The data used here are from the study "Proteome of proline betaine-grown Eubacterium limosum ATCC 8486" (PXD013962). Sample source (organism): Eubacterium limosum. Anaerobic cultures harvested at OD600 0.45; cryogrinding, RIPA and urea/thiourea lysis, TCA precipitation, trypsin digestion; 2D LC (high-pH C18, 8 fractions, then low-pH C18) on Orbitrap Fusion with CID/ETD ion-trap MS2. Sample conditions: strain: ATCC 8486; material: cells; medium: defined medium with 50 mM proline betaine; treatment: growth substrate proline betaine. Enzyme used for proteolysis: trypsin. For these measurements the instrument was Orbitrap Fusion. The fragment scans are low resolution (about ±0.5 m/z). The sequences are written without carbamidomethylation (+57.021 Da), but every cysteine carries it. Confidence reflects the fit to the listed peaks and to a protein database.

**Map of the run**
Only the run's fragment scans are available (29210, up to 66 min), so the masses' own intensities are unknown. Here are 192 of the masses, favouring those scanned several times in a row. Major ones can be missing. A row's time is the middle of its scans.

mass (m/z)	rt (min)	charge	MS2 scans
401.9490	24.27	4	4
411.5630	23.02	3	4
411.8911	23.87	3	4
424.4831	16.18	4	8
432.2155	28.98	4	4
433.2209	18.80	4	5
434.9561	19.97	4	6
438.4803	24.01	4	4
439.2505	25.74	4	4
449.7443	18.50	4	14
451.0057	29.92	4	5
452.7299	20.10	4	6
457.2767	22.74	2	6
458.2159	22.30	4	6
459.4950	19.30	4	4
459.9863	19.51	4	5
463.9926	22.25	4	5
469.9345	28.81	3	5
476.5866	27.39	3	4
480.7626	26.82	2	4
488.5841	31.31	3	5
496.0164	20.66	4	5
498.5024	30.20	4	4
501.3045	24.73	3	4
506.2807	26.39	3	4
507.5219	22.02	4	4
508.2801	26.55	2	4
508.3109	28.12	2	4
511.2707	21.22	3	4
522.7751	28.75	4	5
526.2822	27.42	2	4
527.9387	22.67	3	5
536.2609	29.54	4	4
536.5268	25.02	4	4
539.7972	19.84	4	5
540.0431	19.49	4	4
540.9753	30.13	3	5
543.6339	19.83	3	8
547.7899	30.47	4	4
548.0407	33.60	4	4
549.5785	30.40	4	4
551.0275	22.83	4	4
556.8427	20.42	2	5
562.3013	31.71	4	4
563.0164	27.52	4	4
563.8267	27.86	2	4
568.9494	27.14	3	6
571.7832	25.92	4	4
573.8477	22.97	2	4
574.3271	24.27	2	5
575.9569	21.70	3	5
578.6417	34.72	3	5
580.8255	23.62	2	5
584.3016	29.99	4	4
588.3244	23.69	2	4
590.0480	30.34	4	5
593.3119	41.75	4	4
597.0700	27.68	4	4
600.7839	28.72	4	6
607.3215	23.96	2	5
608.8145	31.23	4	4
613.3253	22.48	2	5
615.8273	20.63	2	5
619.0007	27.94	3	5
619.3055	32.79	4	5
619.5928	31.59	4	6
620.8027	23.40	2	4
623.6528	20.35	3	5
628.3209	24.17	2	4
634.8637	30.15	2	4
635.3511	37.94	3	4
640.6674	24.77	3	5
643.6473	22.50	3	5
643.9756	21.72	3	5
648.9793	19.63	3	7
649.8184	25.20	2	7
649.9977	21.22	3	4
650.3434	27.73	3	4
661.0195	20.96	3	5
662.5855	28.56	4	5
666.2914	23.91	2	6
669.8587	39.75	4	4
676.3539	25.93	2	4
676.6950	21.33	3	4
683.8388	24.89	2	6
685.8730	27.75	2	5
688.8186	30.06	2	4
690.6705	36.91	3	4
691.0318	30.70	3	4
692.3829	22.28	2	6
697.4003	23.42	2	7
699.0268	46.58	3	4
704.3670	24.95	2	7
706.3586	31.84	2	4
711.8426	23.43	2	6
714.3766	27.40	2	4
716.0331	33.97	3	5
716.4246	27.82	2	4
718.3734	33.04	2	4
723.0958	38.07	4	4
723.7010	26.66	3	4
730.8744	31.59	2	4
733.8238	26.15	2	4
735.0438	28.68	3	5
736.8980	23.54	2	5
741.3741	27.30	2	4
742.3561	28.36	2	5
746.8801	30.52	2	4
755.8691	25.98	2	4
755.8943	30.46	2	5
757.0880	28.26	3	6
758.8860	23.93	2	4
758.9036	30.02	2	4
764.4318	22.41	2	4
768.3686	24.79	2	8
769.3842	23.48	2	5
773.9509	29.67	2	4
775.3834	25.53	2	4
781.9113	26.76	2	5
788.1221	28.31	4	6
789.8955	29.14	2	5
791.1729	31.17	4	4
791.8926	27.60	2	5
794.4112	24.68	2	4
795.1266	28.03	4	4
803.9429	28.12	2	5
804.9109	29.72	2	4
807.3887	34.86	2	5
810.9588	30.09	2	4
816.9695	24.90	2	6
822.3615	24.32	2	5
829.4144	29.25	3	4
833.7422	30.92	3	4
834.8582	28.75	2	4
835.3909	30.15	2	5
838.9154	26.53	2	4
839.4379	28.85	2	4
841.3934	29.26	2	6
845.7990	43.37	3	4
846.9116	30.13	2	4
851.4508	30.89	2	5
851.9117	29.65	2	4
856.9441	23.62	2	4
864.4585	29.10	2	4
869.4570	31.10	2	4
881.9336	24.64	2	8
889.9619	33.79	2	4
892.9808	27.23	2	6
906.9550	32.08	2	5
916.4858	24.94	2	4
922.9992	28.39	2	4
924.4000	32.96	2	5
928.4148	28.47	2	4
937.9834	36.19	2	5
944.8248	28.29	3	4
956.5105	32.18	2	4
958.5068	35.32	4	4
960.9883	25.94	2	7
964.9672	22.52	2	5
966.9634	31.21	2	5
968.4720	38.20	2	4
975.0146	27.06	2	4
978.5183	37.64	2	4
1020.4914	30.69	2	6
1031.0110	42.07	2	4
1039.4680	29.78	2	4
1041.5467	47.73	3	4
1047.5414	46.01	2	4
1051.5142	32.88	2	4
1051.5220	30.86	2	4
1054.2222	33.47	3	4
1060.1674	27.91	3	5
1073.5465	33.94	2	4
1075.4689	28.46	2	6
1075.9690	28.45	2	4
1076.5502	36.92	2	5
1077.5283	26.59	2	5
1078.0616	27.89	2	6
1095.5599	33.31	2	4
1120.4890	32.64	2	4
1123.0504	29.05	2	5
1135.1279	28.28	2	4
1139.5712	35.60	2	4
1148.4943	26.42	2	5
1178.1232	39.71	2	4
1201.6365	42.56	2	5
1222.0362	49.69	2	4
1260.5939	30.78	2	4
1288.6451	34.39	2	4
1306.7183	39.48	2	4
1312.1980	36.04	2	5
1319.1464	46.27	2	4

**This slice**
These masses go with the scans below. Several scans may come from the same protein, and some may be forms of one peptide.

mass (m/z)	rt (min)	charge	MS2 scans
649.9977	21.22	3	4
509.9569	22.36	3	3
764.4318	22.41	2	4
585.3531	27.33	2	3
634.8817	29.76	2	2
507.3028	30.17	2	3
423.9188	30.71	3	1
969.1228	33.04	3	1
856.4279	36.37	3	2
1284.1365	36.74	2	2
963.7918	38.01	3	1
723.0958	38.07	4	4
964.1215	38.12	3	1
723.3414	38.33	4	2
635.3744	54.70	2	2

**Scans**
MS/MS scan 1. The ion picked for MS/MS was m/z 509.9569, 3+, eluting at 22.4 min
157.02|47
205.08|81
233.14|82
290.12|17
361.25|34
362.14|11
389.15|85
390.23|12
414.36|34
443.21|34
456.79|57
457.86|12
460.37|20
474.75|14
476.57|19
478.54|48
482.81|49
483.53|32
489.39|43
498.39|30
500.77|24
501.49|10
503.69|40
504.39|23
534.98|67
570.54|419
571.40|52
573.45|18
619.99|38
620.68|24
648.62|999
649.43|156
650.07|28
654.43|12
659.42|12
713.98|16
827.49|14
Top candidate: TMGVAIKPSTVPAAGK (near certain)
Fragment annotation:
648.62 → y14++
570.54 → y12++
389.15 → b4
233.14 → b2
205.08 → a2
478.54 → y10++
619.99 → y13++
414.36 → y9++
361.25 → a4
460.37 → b5
827.49 → y9
390.23 → b4 isotope

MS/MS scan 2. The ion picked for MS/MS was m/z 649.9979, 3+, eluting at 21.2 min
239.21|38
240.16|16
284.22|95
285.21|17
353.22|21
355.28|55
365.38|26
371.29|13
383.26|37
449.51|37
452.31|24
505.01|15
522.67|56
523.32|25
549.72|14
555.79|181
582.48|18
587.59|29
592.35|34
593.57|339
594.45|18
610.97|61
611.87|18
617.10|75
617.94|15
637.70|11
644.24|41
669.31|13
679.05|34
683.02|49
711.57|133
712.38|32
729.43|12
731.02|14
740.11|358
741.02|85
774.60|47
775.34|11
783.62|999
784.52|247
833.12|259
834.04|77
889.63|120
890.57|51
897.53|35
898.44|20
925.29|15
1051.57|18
Top candidate: VALVSGGGSGHEPAHGGFVGR (near certain)
Fragment annotation:
783.62 → y17++
740.11 → y16++
593.57 → y19+++
833.12 → y18++
555.79 → y18+++
711.57 → y15++
889.63 → y19++
284.22 → b3
617.10 → y20+++
522.67 → y17+++
355.28 → a4
683.02 → y14++
644.24 → precursor-H2O+++
383.26 → b4
897.53 → y9
592.35 → y6
679.05 → b15++
452.31 → b5-H2O
898.44 → y9 isotope
1051.57 → b12

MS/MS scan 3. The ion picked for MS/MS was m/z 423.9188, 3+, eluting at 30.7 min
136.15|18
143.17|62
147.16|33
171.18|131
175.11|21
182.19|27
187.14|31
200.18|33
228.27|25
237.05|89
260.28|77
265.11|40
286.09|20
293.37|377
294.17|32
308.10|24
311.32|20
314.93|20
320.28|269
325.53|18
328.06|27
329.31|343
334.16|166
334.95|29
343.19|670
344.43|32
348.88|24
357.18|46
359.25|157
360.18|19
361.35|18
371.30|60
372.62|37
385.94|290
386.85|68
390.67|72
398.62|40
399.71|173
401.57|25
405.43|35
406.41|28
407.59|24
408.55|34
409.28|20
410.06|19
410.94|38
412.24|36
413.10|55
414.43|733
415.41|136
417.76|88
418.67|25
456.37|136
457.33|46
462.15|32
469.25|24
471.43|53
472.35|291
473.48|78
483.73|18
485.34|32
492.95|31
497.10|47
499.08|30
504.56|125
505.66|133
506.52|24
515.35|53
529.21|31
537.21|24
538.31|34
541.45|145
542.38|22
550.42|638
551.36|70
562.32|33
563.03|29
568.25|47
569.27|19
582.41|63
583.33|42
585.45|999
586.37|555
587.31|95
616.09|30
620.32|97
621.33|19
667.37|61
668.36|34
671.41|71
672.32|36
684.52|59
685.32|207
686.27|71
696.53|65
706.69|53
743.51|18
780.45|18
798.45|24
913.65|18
Top candidate: AVDAGN[Deamidated]GVLLVIK (very likely)
Fragment annotation:
585.45 → y5
343.19 → b8++ or y6++
550.42 → y11++
293.37 → y5++ or b7++
472.35 → y4
685.32 → b8
399.71 → b9++
334.16 → b8-H2O++ or y6-NH3++
359.25 → y3
541.45 → y11-H2O++
456.37 → b10++
505.66 → b11++
171.18 → b2
473.48 → y4 isotope
260.28 → y2
686.27 → b8 isotope
143.17 → a2
371.30 → y7++
684.52 → y6
357.18 → b4
147.16 → y1
529.21 → b6
798.45 → b9
286.09 → b3
360.18 → y3 isotope
913.65 → y9

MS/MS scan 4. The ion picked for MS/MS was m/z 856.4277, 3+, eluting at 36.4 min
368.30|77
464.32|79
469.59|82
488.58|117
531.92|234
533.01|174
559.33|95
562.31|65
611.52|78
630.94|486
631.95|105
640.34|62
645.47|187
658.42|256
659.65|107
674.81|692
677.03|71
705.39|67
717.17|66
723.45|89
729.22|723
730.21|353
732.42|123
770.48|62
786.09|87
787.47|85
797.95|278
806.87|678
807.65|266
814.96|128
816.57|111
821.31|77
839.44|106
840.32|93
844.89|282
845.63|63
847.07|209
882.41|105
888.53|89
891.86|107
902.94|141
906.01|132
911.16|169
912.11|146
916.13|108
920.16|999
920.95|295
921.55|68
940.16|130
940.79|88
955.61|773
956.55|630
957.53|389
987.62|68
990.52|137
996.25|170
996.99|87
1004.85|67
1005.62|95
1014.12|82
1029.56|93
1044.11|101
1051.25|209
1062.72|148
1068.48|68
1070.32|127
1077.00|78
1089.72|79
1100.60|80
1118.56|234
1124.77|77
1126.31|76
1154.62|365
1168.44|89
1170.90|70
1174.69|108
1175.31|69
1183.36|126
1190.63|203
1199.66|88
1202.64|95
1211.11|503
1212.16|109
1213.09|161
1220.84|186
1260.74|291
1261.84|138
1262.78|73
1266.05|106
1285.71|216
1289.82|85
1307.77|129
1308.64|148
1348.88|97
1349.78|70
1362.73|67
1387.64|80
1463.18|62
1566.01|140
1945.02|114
Top candidate: GMLDAAVAGAVYTSPTPDQVYEAIK (very likely)
Fragment annotation:
920.16 → y17++
955.61 → y18++
674.81 → y12++
806.87 → y14++
1211.11 → b24++
630.94 → y11++
1154.62 → b23++
1260.74 → y11
658.42 → b7
531.92 → y9++
847.07 → y15-H2O++
645.47 → b14-H2O++
996.25 → y19-H2O++
911.16 → y17-H2O++
1062.72 → y9
1261.84 → y11 isotope
1307.77 → b14
1945.02 → b20
891.86 → y16++
839.44 → b10-H2O
559.33 → b6
1124.77 → y22-H2O++
705.39 → y6-NH3
640.34 → b7-H2O

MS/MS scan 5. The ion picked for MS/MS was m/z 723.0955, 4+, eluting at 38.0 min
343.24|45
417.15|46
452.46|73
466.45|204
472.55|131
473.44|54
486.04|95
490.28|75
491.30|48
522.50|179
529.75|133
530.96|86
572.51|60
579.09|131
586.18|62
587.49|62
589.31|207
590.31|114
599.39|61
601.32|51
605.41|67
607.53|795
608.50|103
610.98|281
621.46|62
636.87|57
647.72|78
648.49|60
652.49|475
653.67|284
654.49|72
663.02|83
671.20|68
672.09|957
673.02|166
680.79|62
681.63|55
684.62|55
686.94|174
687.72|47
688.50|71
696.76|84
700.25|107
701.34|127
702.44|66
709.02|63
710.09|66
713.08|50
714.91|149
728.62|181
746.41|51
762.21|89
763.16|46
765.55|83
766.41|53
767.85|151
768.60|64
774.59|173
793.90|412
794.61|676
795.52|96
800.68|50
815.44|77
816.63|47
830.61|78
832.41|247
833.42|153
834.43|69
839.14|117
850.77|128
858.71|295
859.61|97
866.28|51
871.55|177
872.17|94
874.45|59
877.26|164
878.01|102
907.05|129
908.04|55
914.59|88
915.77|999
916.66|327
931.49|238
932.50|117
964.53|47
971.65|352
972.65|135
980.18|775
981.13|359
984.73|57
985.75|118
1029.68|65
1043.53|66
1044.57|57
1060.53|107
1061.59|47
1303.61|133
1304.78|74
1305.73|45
Top candidate: FINDVENVENEMLEGIVDAHPDYVK (near certain)
Fragment annotation:
915.77 → y16++
672.09 → y12++
607.53 → y11++
980.18 → y17++
652.49 → b11++
793.90 → y14++
858.71 → y15++ or b15-H2O++
610.98 → y16+++
832.41 → b7
931.49 → b8
589.31 → b5
728.62 → y13++
522.50 → y9++
686.94 → y18+++
774.59 → b13++
877.26 → y23+++
833.42 → b7 isotope
767.85 → y20+++
529.75 → y14+++
1303.61 → b11
701.34 → b6-NH3
839.14 → b14++ or y22+++
932.50 → b8 isotope
700.25 → b6-H2O
1060.53 → b9
486.04 → y13+++
663.02 → y12-H2O++
765.55 → b13-H2O++
815.44 → b7-NH3
490.28 → b4
1304.78 → b11 isotope
702.44 → b6-NH3 isotope
1029.68 → y18++
621.46 → y5
1061.59 → b9 isotope
816.63 → b7-NH3 isotope

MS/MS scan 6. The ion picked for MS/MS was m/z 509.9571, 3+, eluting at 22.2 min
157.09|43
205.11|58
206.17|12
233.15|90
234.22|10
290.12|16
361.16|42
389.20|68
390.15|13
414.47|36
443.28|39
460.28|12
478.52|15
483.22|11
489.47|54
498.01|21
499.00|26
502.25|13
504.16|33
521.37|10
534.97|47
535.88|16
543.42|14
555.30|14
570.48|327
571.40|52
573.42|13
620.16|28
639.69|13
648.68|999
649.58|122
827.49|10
Same precursor as scan 1 and at about the same time. The peaks in common include scan 1's b2, b4, b5, y9, y9++, y12++, y13++ and y14++.
Top candidate: TMGVAIKPSTVPAAGK (very likely)
Fragment annotation:
648.68 → y14++
570.48 → y12++
233.15 → b2
389.20 → b4
205.11 → a2
361.16 → a4
414.47 → y9++
504.16 → precursor-H2O+++
620.16 → y13++
390.15 → b4 isotope
460.28 → b5
827.49 → y9

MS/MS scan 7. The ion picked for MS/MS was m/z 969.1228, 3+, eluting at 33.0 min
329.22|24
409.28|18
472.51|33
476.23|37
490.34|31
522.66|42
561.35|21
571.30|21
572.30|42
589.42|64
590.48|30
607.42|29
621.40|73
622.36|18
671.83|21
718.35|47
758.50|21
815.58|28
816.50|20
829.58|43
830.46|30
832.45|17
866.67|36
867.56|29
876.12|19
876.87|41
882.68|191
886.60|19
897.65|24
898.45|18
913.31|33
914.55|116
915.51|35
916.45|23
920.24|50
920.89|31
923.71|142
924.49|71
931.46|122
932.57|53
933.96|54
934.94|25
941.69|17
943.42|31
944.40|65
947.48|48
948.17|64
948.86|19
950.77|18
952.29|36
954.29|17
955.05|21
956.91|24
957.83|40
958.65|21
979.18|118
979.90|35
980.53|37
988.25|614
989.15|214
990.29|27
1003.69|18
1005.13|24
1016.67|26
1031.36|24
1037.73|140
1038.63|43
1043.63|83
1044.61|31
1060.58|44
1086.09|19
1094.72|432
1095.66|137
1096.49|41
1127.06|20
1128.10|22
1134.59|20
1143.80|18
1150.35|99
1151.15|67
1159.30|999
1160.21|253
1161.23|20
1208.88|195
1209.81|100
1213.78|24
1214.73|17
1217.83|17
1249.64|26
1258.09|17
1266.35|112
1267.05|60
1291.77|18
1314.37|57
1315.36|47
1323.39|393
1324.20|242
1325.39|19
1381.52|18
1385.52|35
Compared with scan 5, the neutral mass is about 15.99 Da heavier. Shared peaks include that scan's b4, b5, b8, b9 and y5. Shifted by that mass, divided by the ion's charge: scan 5's y16++ to 923.71, y17++ to 988.25, y18++ to 1037.73, y23+++ to 882.68.
Top candidate: FINDVENVENEM[Oxidation]LEGIVDAHPDYVK (near certain)
Fragment annotation:
1159.30 → y20++
988.25 → y17++
1094.72 → y19++
1323.39 → y23++
1208.88 → y21++
882.68 → y23+++
923.71 → y16++
1037.73 → y18++
931.46 → b8
979.18 → y17-H2O++
1266.35 → y22++
1150.35 → y20-H2O++
1043.63 → y9
621.40 → y5
944.40 → y8
589.42 → b5
932.57 → b8 isotope
718.35 → b6
1060.58 → b9
829.58 → y7
490.34 → b4
1044.61 → y9 isotope
590.48 → b5 isotope
830.46 → y7 isotope
1213.78 → y11
758.50 → y6
622.36 → y5 isotope
1214.73 → y11 isotope

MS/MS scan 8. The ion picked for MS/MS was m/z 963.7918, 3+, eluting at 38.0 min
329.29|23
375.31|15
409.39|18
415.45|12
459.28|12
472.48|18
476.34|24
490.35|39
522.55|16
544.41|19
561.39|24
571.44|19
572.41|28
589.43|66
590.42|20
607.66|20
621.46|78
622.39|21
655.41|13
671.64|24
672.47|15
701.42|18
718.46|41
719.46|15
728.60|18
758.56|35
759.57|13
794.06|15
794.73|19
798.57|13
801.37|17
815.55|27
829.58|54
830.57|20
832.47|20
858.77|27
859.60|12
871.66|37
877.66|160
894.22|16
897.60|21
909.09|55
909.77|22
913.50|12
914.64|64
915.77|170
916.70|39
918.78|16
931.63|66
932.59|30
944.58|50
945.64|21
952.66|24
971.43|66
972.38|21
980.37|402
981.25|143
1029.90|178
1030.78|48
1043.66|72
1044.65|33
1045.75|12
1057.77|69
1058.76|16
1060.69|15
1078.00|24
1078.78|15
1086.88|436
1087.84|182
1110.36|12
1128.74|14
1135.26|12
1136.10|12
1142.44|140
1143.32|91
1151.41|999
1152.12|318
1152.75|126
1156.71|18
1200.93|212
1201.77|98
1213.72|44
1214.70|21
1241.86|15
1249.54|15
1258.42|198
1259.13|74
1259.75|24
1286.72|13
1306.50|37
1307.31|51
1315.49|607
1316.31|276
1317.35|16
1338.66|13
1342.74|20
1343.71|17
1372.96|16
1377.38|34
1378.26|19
Same neutral mass as scan 5, in a different charge state and at about the same time. Recurring here: that scan's b4, b5, b8, y5, y16++, y17++ and y18++.
Top candidate: FINDVENVENEMLEGIVDAHPDYVK (near certain)
Fragment annotation:
1151.41 → y20++
1315.49 → y23++
1086.88 → y19++
980.37 → y17++
1200.93 → y21++
1258.42 → y22++
1029.90 → y18++
915.77 → y16++
1142.44 → y20-H2O++
621.46 → y5
931.63 → b8
589.43 → b5
829.58 → y7
944.58 → y8
1213.72 → y11
718.46 → b6
490.35 → b4
758.56 → y6
932.59 → b8 isotope
572.41 → b5-NH3
815.55 → b7-NH3
622.39 → y5 isotope
1214.70 → y11 isotope
945.64 → y8 isotope
830.57 → y7 isotope
590.42 → b5 isotope
719.46 → b6 isotope
759.57 → y6 isotope

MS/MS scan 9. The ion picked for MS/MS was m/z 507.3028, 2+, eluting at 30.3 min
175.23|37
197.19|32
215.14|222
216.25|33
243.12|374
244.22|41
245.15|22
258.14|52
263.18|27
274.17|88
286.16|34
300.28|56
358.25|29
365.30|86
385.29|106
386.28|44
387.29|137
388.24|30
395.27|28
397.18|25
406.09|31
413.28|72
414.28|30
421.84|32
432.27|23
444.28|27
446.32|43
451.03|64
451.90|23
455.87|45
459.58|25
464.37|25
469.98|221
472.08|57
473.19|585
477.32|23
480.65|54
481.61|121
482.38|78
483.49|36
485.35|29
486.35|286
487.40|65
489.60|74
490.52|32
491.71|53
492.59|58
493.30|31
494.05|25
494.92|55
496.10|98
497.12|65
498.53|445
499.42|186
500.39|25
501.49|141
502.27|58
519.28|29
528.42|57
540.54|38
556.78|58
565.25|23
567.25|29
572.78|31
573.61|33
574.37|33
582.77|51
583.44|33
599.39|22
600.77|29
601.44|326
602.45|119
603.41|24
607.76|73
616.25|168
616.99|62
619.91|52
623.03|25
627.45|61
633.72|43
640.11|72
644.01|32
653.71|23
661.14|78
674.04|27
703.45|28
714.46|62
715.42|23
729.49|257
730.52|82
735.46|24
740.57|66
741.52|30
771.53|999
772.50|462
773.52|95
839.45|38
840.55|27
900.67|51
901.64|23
Top candidate: LEGLDVLVR (near certain)
Fragment annotation:
771.53 → y7
772.50 → y7 isotope
498.53 → precursor-H2O++
243.12 → b2
601.44 → y5
486.35 → y4
215.14 → a2
387.29 → y3
602.45 → y5 isotope
385.29 → a4
274.17 → y2
413.28 → b4
487.40 → y4 isotope
714.46 → y6
839.45 → b8
175.23 → y1
388.24 → y3 isotope
395.27 → b4-H2O
715.42 → y6 isotope

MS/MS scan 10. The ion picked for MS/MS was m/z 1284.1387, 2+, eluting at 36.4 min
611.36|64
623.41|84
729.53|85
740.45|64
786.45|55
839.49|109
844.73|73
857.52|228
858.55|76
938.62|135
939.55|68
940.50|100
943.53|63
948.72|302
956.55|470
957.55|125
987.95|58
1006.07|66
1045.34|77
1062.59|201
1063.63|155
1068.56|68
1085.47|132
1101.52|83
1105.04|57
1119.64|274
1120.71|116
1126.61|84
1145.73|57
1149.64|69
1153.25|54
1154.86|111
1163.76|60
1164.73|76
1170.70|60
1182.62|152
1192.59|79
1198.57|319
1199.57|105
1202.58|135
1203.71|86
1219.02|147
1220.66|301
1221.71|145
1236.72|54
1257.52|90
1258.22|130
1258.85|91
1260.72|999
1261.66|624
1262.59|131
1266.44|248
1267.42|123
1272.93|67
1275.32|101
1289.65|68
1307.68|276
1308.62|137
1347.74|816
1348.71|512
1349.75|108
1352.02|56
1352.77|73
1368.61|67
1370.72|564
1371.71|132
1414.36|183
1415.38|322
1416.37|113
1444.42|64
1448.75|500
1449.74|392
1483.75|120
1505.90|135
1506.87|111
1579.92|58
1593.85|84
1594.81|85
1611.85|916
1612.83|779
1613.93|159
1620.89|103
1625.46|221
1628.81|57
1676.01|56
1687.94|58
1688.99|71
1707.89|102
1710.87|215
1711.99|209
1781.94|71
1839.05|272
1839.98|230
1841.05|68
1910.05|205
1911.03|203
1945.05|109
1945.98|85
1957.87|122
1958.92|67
The same neutral mass as scan 4, at another charge and at about the same time. Shared peaks include that scan's b14, b20, y9 and y11.
Top candidate: GMLDAAVAGAVYTSPTPDQVYEAIK (very likely)
Fragment annotation:
1260.72 → y11
1611.85 → y14
1347.74 → y12
1612.83 → y14 isotope
1261.66 → y11 isotope
1348.71 → y12 isotope
1448.75 → y13
956.55 → b11
1449.74 → y13 isotope
1220.66 → b13
1307.68 → b14
1119.64 → b12
1839.05 → y17
1839.98 → y17 isotope
857.52 → b10
1710.87 → y15
1711.99 → y15 isotope
1910.05 → y18
1911.03 → y18 isotope
1062.59 → y9
1063.63 → y9 isotope
1221.71 → b13 isotope
1308.62 → b14 isotope
938.62 → b11-H2O
1202.58 → b13-H2O
1505.90 → b16
957.55 → b11 isotope
1120.71 → b12 isotope
1506.87 → b16 isotope
1945.05 → b20
839.49 → b10-H2O
1275.32 → precursor-H2O++
1203.71 → b13-H2O isotope
729.53 → b8
1945.98 → b20 isotope
1593.85 → y14-H2O
623.41 → y5
1101.52 → b12-H2O
1192.59 → a13
858.55 → b10 isotope
1781.94 → y16
1289.65 → b14-H2O
1163.76 → y10
1145.73 → y10-H2O
786.45 → b9

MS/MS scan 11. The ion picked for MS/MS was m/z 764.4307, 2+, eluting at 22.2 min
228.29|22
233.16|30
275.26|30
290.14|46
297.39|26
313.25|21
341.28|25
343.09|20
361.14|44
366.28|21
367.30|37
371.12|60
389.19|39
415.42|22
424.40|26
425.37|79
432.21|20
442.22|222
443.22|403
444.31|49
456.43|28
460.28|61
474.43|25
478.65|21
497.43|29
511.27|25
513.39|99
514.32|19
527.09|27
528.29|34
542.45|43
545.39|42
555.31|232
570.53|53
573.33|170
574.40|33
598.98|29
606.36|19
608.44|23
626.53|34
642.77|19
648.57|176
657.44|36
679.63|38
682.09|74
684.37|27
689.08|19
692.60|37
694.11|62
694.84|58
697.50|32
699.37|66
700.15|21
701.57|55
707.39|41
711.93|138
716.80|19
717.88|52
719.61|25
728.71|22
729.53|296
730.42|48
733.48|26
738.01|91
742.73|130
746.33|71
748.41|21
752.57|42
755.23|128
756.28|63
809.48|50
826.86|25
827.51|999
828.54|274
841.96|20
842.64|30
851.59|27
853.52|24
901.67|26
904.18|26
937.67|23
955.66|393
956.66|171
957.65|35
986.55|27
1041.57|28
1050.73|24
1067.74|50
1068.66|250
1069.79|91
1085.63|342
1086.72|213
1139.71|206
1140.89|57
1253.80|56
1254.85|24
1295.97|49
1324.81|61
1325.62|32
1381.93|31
Same neutral mass as scan 1, in a different charge state and at about the same time. Shared peaks include scan 1's b2, b4, b5, y9 and y14++.
Top candidate: TMGVAIKPSTVPAAGK (near certain)
Fragment annotation:
827.51 → y9
443.22 → y5
955.66 → y10
1085.63 → b11
828.54 → y9 isotope
1068.66 → y11
555.31 → b6-H2O
442.22 → b5-H2O
1086.72 → b11 isotope
1139.71 → y12
648.57 → y14++
956.66 → y10 isotope
573.33 → b6
755.23 → precursor-H2O++
1069.79 → y11 isotope
425.37 → y5-H2O
1324.81 → b14
460.28 → b5
371.12 → b4-H2O
1140.89 → y12 isotope
1253.80 → b13
701.57 → b7
809.48 → y9-H2O
444.31 → y5 isotope
290.14 → b3
361.14 → a4
542.45 → y6
545.39 → a6
389.19 → b4
574.40 → b6 isotope
1325.62 → b14 isotope
233.16 → b2
275.26 → y3
986.55 → b10
684.37 → b7-NH3
1254.85 → b13 isotope
1050.73 → y11-H2O
937.67 → y10-H2O
432.21 → a5

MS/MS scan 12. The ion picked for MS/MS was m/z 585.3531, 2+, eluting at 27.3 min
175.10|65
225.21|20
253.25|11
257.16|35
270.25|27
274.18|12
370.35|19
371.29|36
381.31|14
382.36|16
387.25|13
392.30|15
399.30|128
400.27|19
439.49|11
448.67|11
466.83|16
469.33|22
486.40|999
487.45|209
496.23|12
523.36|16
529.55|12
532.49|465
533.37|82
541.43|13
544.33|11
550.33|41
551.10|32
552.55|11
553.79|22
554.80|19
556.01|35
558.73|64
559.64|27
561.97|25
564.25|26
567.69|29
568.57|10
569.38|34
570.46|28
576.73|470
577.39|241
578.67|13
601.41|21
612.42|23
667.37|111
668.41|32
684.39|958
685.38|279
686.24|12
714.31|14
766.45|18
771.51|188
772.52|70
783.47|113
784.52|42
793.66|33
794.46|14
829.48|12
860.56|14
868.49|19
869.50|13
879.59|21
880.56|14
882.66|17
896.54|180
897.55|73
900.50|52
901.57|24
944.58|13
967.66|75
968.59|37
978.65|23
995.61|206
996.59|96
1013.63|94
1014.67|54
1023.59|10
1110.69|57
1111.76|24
Relative to scan 9, this peptide measures about 156.10 Da heavier. The peaks in common include that scan's y1, y4, y5 and y7. Shifted by that mass: scan 9's b2 to 399.30 (b3 here), b4 to 569.38 (b5 here), b8 to 995.61 (b9 here).
Top candidate: RLEGLDVLVR (near certain)
Fragment annotation:
486.40 → y4
684.39 → b6
576.73 → precursor-H2O++
685.38 → b6 isotope
487.45 → y4 isotope
995.61 → b9
771.51 → y7
896.54 → b8
399.30 → b3
783.47 → b7
667.37 → b6-NH3
1013.63 → y9
967.66 → a9
897.55 → b8 isotope
772.52 → y7 isotope
175.10 → y1
1014.67 → y9 isotope
900.50 → y8
784.52 → b7 isotope
371.29 → a3
257.16 → y2-NH3
569.38 → b5
668.41 → b6-NH3 isotope
270.25 → b2
901.57 → y8 isotope
978.65 → b9-NH3
469.33 → y4-NH3
879.59 → b8-NH3
601.41 → y5
400.27 → b3 isotope
880.56 → b8-NH3 isotope

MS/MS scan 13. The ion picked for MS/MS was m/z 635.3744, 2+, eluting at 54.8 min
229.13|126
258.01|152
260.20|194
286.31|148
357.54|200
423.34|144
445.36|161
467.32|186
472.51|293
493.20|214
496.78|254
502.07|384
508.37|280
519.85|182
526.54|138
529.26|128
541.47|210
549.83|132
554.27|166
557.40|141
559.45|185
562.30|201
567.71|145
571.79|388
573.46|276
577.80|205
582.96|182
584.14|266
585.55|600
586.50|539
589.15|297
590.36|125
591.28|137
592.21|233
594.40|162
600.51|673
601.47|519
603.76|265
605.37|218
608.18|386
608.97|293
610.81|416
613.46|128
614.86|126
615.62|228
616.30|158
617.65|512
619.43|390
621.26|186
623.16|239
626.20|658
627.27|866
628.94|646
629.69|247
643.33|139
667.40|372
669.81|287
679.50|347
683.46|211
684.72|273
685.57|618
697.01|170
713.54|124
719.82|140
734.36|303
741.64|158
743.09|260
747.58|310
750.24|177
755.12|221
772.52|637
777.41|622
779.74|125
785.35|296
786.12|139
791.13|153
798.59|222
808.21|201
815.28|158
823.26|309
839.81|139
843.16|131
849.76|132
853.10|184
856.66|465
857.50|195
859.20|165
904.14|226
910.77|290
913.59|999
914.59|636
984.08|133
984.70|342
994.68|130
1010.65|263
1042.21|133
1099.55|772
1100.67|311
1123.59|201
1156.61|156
Same neutral mass as scan 3, in a different charge state, but 24 min later. The peaks in common include that scan's b6, b8, b9, y2, y4, y5, y6 and y9.
Top candidate: AVDAGN[Deamidated]GVLLVIK (near certain)
Fragment annotation:
913.59 → y9
627.27 → precursor-NH3++
1099.55 → y11
626.20 → precursor-H2O++
914.59 → y9 isotope
685.57 → b8
585.55 → y5
856.66 → y8
984.70 → y10
1100.67 → y11 isotope
472.51 → y4
684.72 → y6
1010.65 → b11
798.59 → b9
1123.59 → b12
857.50 → y8 isotope
260.20 → y2
741.64 → y7
286.31 → b3
529.26 → b6

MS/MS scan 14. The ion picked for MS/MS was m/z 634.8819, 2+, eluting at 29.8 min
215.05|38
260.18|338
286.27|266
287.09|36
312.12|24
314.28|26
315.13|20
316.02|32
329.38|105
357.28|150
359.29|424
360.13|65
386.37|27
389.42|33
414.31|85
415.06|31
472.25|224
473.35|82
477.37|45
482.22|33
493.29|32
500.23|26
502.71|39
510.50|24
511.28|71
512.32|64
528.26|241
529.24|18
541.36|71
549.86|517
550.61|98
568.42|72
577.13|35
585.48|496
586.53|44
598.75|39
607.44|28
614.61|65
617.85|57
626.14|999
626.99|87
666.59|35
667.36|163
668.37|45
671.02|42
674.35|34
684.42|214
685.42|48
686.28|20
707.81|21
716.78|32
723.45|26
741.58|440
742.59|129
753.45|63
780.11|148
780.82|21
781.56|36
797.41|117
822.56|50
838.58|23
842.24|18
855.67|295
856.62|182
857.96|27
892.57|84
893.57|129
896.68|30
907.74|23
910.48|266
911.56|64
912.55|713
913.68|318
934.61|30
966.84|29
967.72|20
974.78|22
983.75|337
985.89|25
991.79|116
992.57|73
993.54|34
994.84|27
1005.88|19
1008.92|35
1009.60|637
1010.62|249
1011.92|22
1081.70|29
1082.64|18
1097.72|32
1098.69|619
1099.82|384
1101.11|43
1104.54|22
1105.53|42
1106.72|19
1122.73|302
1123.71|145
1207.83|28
Compared with scan 13, this peptide measures about 0.99 Da lighter. The peaks in common include that scan's b3, y2, y4, y5 and y7.
Top candidate: AVDAGNGVLLVIK (near certain)
Fragment annotation:
626.14 → precursor-H2O++
912.55 → y9
1009.60 → b11
1098.69 → y11
549.86 → y11++
585.48 → y5
741.58 → y7
359.29 → y3
1099.82 → y11 isotope
260.18 → y2
983.75 → y10
913.68 → y9 isotope
1122.73 → b12
855.67 → y8
286.27 → b3
910.48 → b10
1010.62 → b11 isotope
528.26 → b6
472.25 → y4
684.42 → b8 or y6
856.62 → y8 isotope
667.36 → b8-NH3
357.28 → b4
1123.71 → b12 isotope
742.59 → y7 isotope
893.57 → b10-NH3
797.41 → b9
991.79 → b11-H2O
329.38 → a4
414.31 → b5
892.57 → b10-H2O
473.35 → y4 isotope
511.28 → b6-NH3
360.13 → y3 isotope
911.56 → b10 isotope
668.37 → b8-NH3 isotope
586.53 → y5 isotope
1081.70 → y11-NH3
386.37 → a5
838.58 → y8-NH3
529.24 → b6 isotope
1082.64 → y11-NH3 isotope

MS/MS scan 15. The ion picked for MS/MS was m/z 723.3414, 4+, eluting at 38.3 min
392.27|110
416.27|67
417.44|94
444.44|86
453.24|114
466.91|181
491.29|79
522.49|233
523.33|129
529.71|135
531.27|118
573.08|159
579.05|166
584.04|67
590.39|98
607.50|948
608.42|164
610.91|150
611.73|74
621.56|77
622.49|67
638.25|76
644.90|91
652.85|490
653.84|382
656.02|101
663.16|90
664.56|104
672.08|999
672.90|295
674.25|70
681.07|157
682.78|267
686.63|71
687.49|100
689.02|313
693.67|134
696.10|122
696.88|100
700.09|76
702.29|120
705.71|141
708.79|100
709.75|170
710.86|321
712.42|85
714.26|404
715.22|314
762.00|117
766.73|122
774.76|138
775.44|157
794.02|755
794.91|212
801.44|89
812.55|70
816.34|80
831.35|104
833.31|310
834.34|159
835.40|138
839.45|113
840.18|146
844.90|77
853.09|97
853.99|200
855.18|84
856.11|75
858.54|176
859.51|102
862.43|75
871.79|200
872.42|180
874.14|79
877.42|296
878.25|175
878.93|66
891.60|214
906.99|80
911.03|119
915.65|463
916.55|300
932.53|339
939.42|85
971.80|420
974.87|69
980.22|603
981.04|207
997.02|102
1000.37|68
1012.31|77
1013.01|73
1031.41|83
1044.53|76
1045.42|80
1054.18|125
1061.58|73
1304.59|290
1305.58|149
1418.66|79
Compared with scan 8, this peptide measures about 0.98 Da heavier. The peaks in common include that scan's y5, y16++ and y17++.
Top candidate: FIN[Deamidated]DVENVENEMLEGIVDAHPDYVK (very likely)
Fragment annotation:
672.08 → y12++
607.50 → y11++
794.02 → y14++
980.22 → y17++
652.85 → b11++
915.65 → y16++
932.53 → b8
833.31 → b7
1304.59 → b11
858.54 → y15++
834.34 → b7 isotope
610.91 → y16+++
1305.58 → b11 isotope
702.29 → b6-NH3
839.45 → b14++ or y22+++
392.27 → y3-NH3
590.39 → b5
1031.41 → b18++
816.34 → b7-NH3
491.29 → b4
1418.66 → b12-NH3
621.56 → y5
1044.53 → b9-NH3
1061.58 → b9
812.55 → y7-NH3

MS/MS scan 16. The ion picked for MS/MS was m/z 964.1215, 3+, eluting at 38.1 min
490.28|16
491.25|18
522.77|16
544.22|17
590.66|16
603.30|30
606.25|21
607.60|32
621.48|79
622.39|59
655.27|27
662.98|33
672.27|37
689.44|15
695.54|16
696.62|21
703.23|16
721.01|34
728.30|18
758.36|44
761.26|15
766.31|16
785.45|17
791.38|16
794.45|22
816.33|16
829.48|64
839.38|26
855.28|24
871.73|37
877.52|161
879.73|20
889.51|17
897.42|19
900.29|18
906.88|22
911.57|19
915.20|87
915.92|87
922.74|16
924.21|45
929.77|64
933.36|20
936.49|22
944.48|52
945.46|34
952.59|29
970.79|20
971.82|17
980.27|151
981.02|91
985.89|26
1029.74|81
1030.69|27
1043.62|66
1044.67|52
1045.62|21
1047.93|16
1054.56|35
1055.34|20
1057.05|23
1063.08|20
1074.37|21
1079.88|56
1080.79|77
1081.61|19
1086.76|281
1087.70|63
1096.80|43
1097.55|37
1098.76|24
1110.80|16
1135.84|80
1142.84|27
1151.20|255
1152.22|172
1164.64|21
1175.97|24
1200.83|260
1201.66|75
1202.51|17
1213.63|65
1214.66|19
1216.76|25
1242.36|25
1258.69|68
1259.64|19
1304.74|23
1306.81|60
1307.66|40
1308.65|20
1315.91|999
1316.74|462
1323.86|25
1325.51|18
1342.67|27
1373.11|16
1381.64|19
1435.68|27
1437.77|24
Top candidate: FINDVEN[Deamidated]VENEMLEGIVDAHPDYVK (long shot); else FINDVENVEN[Deamidated]EMLEGIVDAHPDYVK (long shot); else FIN[Deamidated]DVENVENEMLEGIVDAHPDYVK (long shot)
These differ only in where the modification sits.
Fragment annotation (first sequence):
1315.91 → y23++
1086.76 → y19++
1200.83 → y21++
877.52 → y23+++
980.27 → y17++
1029.74 → y18++
621.48 → y5
1258.69 → y22++
1213.63 → y11
829.48 → y7
944.48 → y8
758.36 → y6
945.46 → y8 isotope
1435.68 → b12
1342.67 → y12
1304.74 → b11
1214.66 → y11 isotope

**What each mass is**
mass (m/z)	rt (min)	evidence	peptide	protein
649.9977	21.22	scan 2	VALVSGGGSGHEPAHGGFVGR	dhaK
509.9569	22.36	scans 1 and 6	TMGVAIKPSTVPAAGK	dhaK
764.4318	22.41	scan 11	TMGVAIKPSTVPAAGK	dhaK
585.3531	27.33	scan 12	RLEGLDVLVR	dhaK
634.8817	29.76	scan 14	AVDAGNGVLLVIK	dhaK
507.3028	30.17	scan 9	LEGLDVLVR	dhaK
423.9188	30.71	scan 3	AVDAGN[Deamidated]GVLLVIK	dhaK
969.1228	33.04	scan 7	FINDVENVENEM[Oxidation]LEGIVDAHPDYVK	dhaK
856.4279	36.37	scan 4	GMLDAAVAGAVYTSPTPDQVYEAIK	dhaK
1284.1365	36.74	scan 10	GMLDAAVAGAVYTSPTPDQVYEAIK	dhaK
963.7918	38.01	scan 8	FINDVENVENEMLEGIVDAHPDYVK	dhaK
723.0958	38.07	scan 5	FINDVENVENEMLEGIVDAHPDYVK	dhaK
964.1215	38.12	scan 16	FINDVEN[Deamidated]VENEMLEGIVDAHPDYVK (site uncertain)	dhaK
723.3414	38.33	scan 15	FIN[Deamidated]DVENVENEMLEGIVDAHPDYVK	dhaK
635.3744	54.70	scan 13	AVDAGN[Deamidated]GVLLVIK	dhaK

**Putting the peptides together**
- Scans 1, 2, 3, 4, 5, 6, 7, 8, 9, 10, 11, 12, 13, 14, 15 and 16: 7 peptides of phosphoenolpyruvate--glycerone phosphotransferase (dhaK, A0AAC9W3S7). These scans cover residues 4-38, 46-104 and 186-201 of its 330 residues.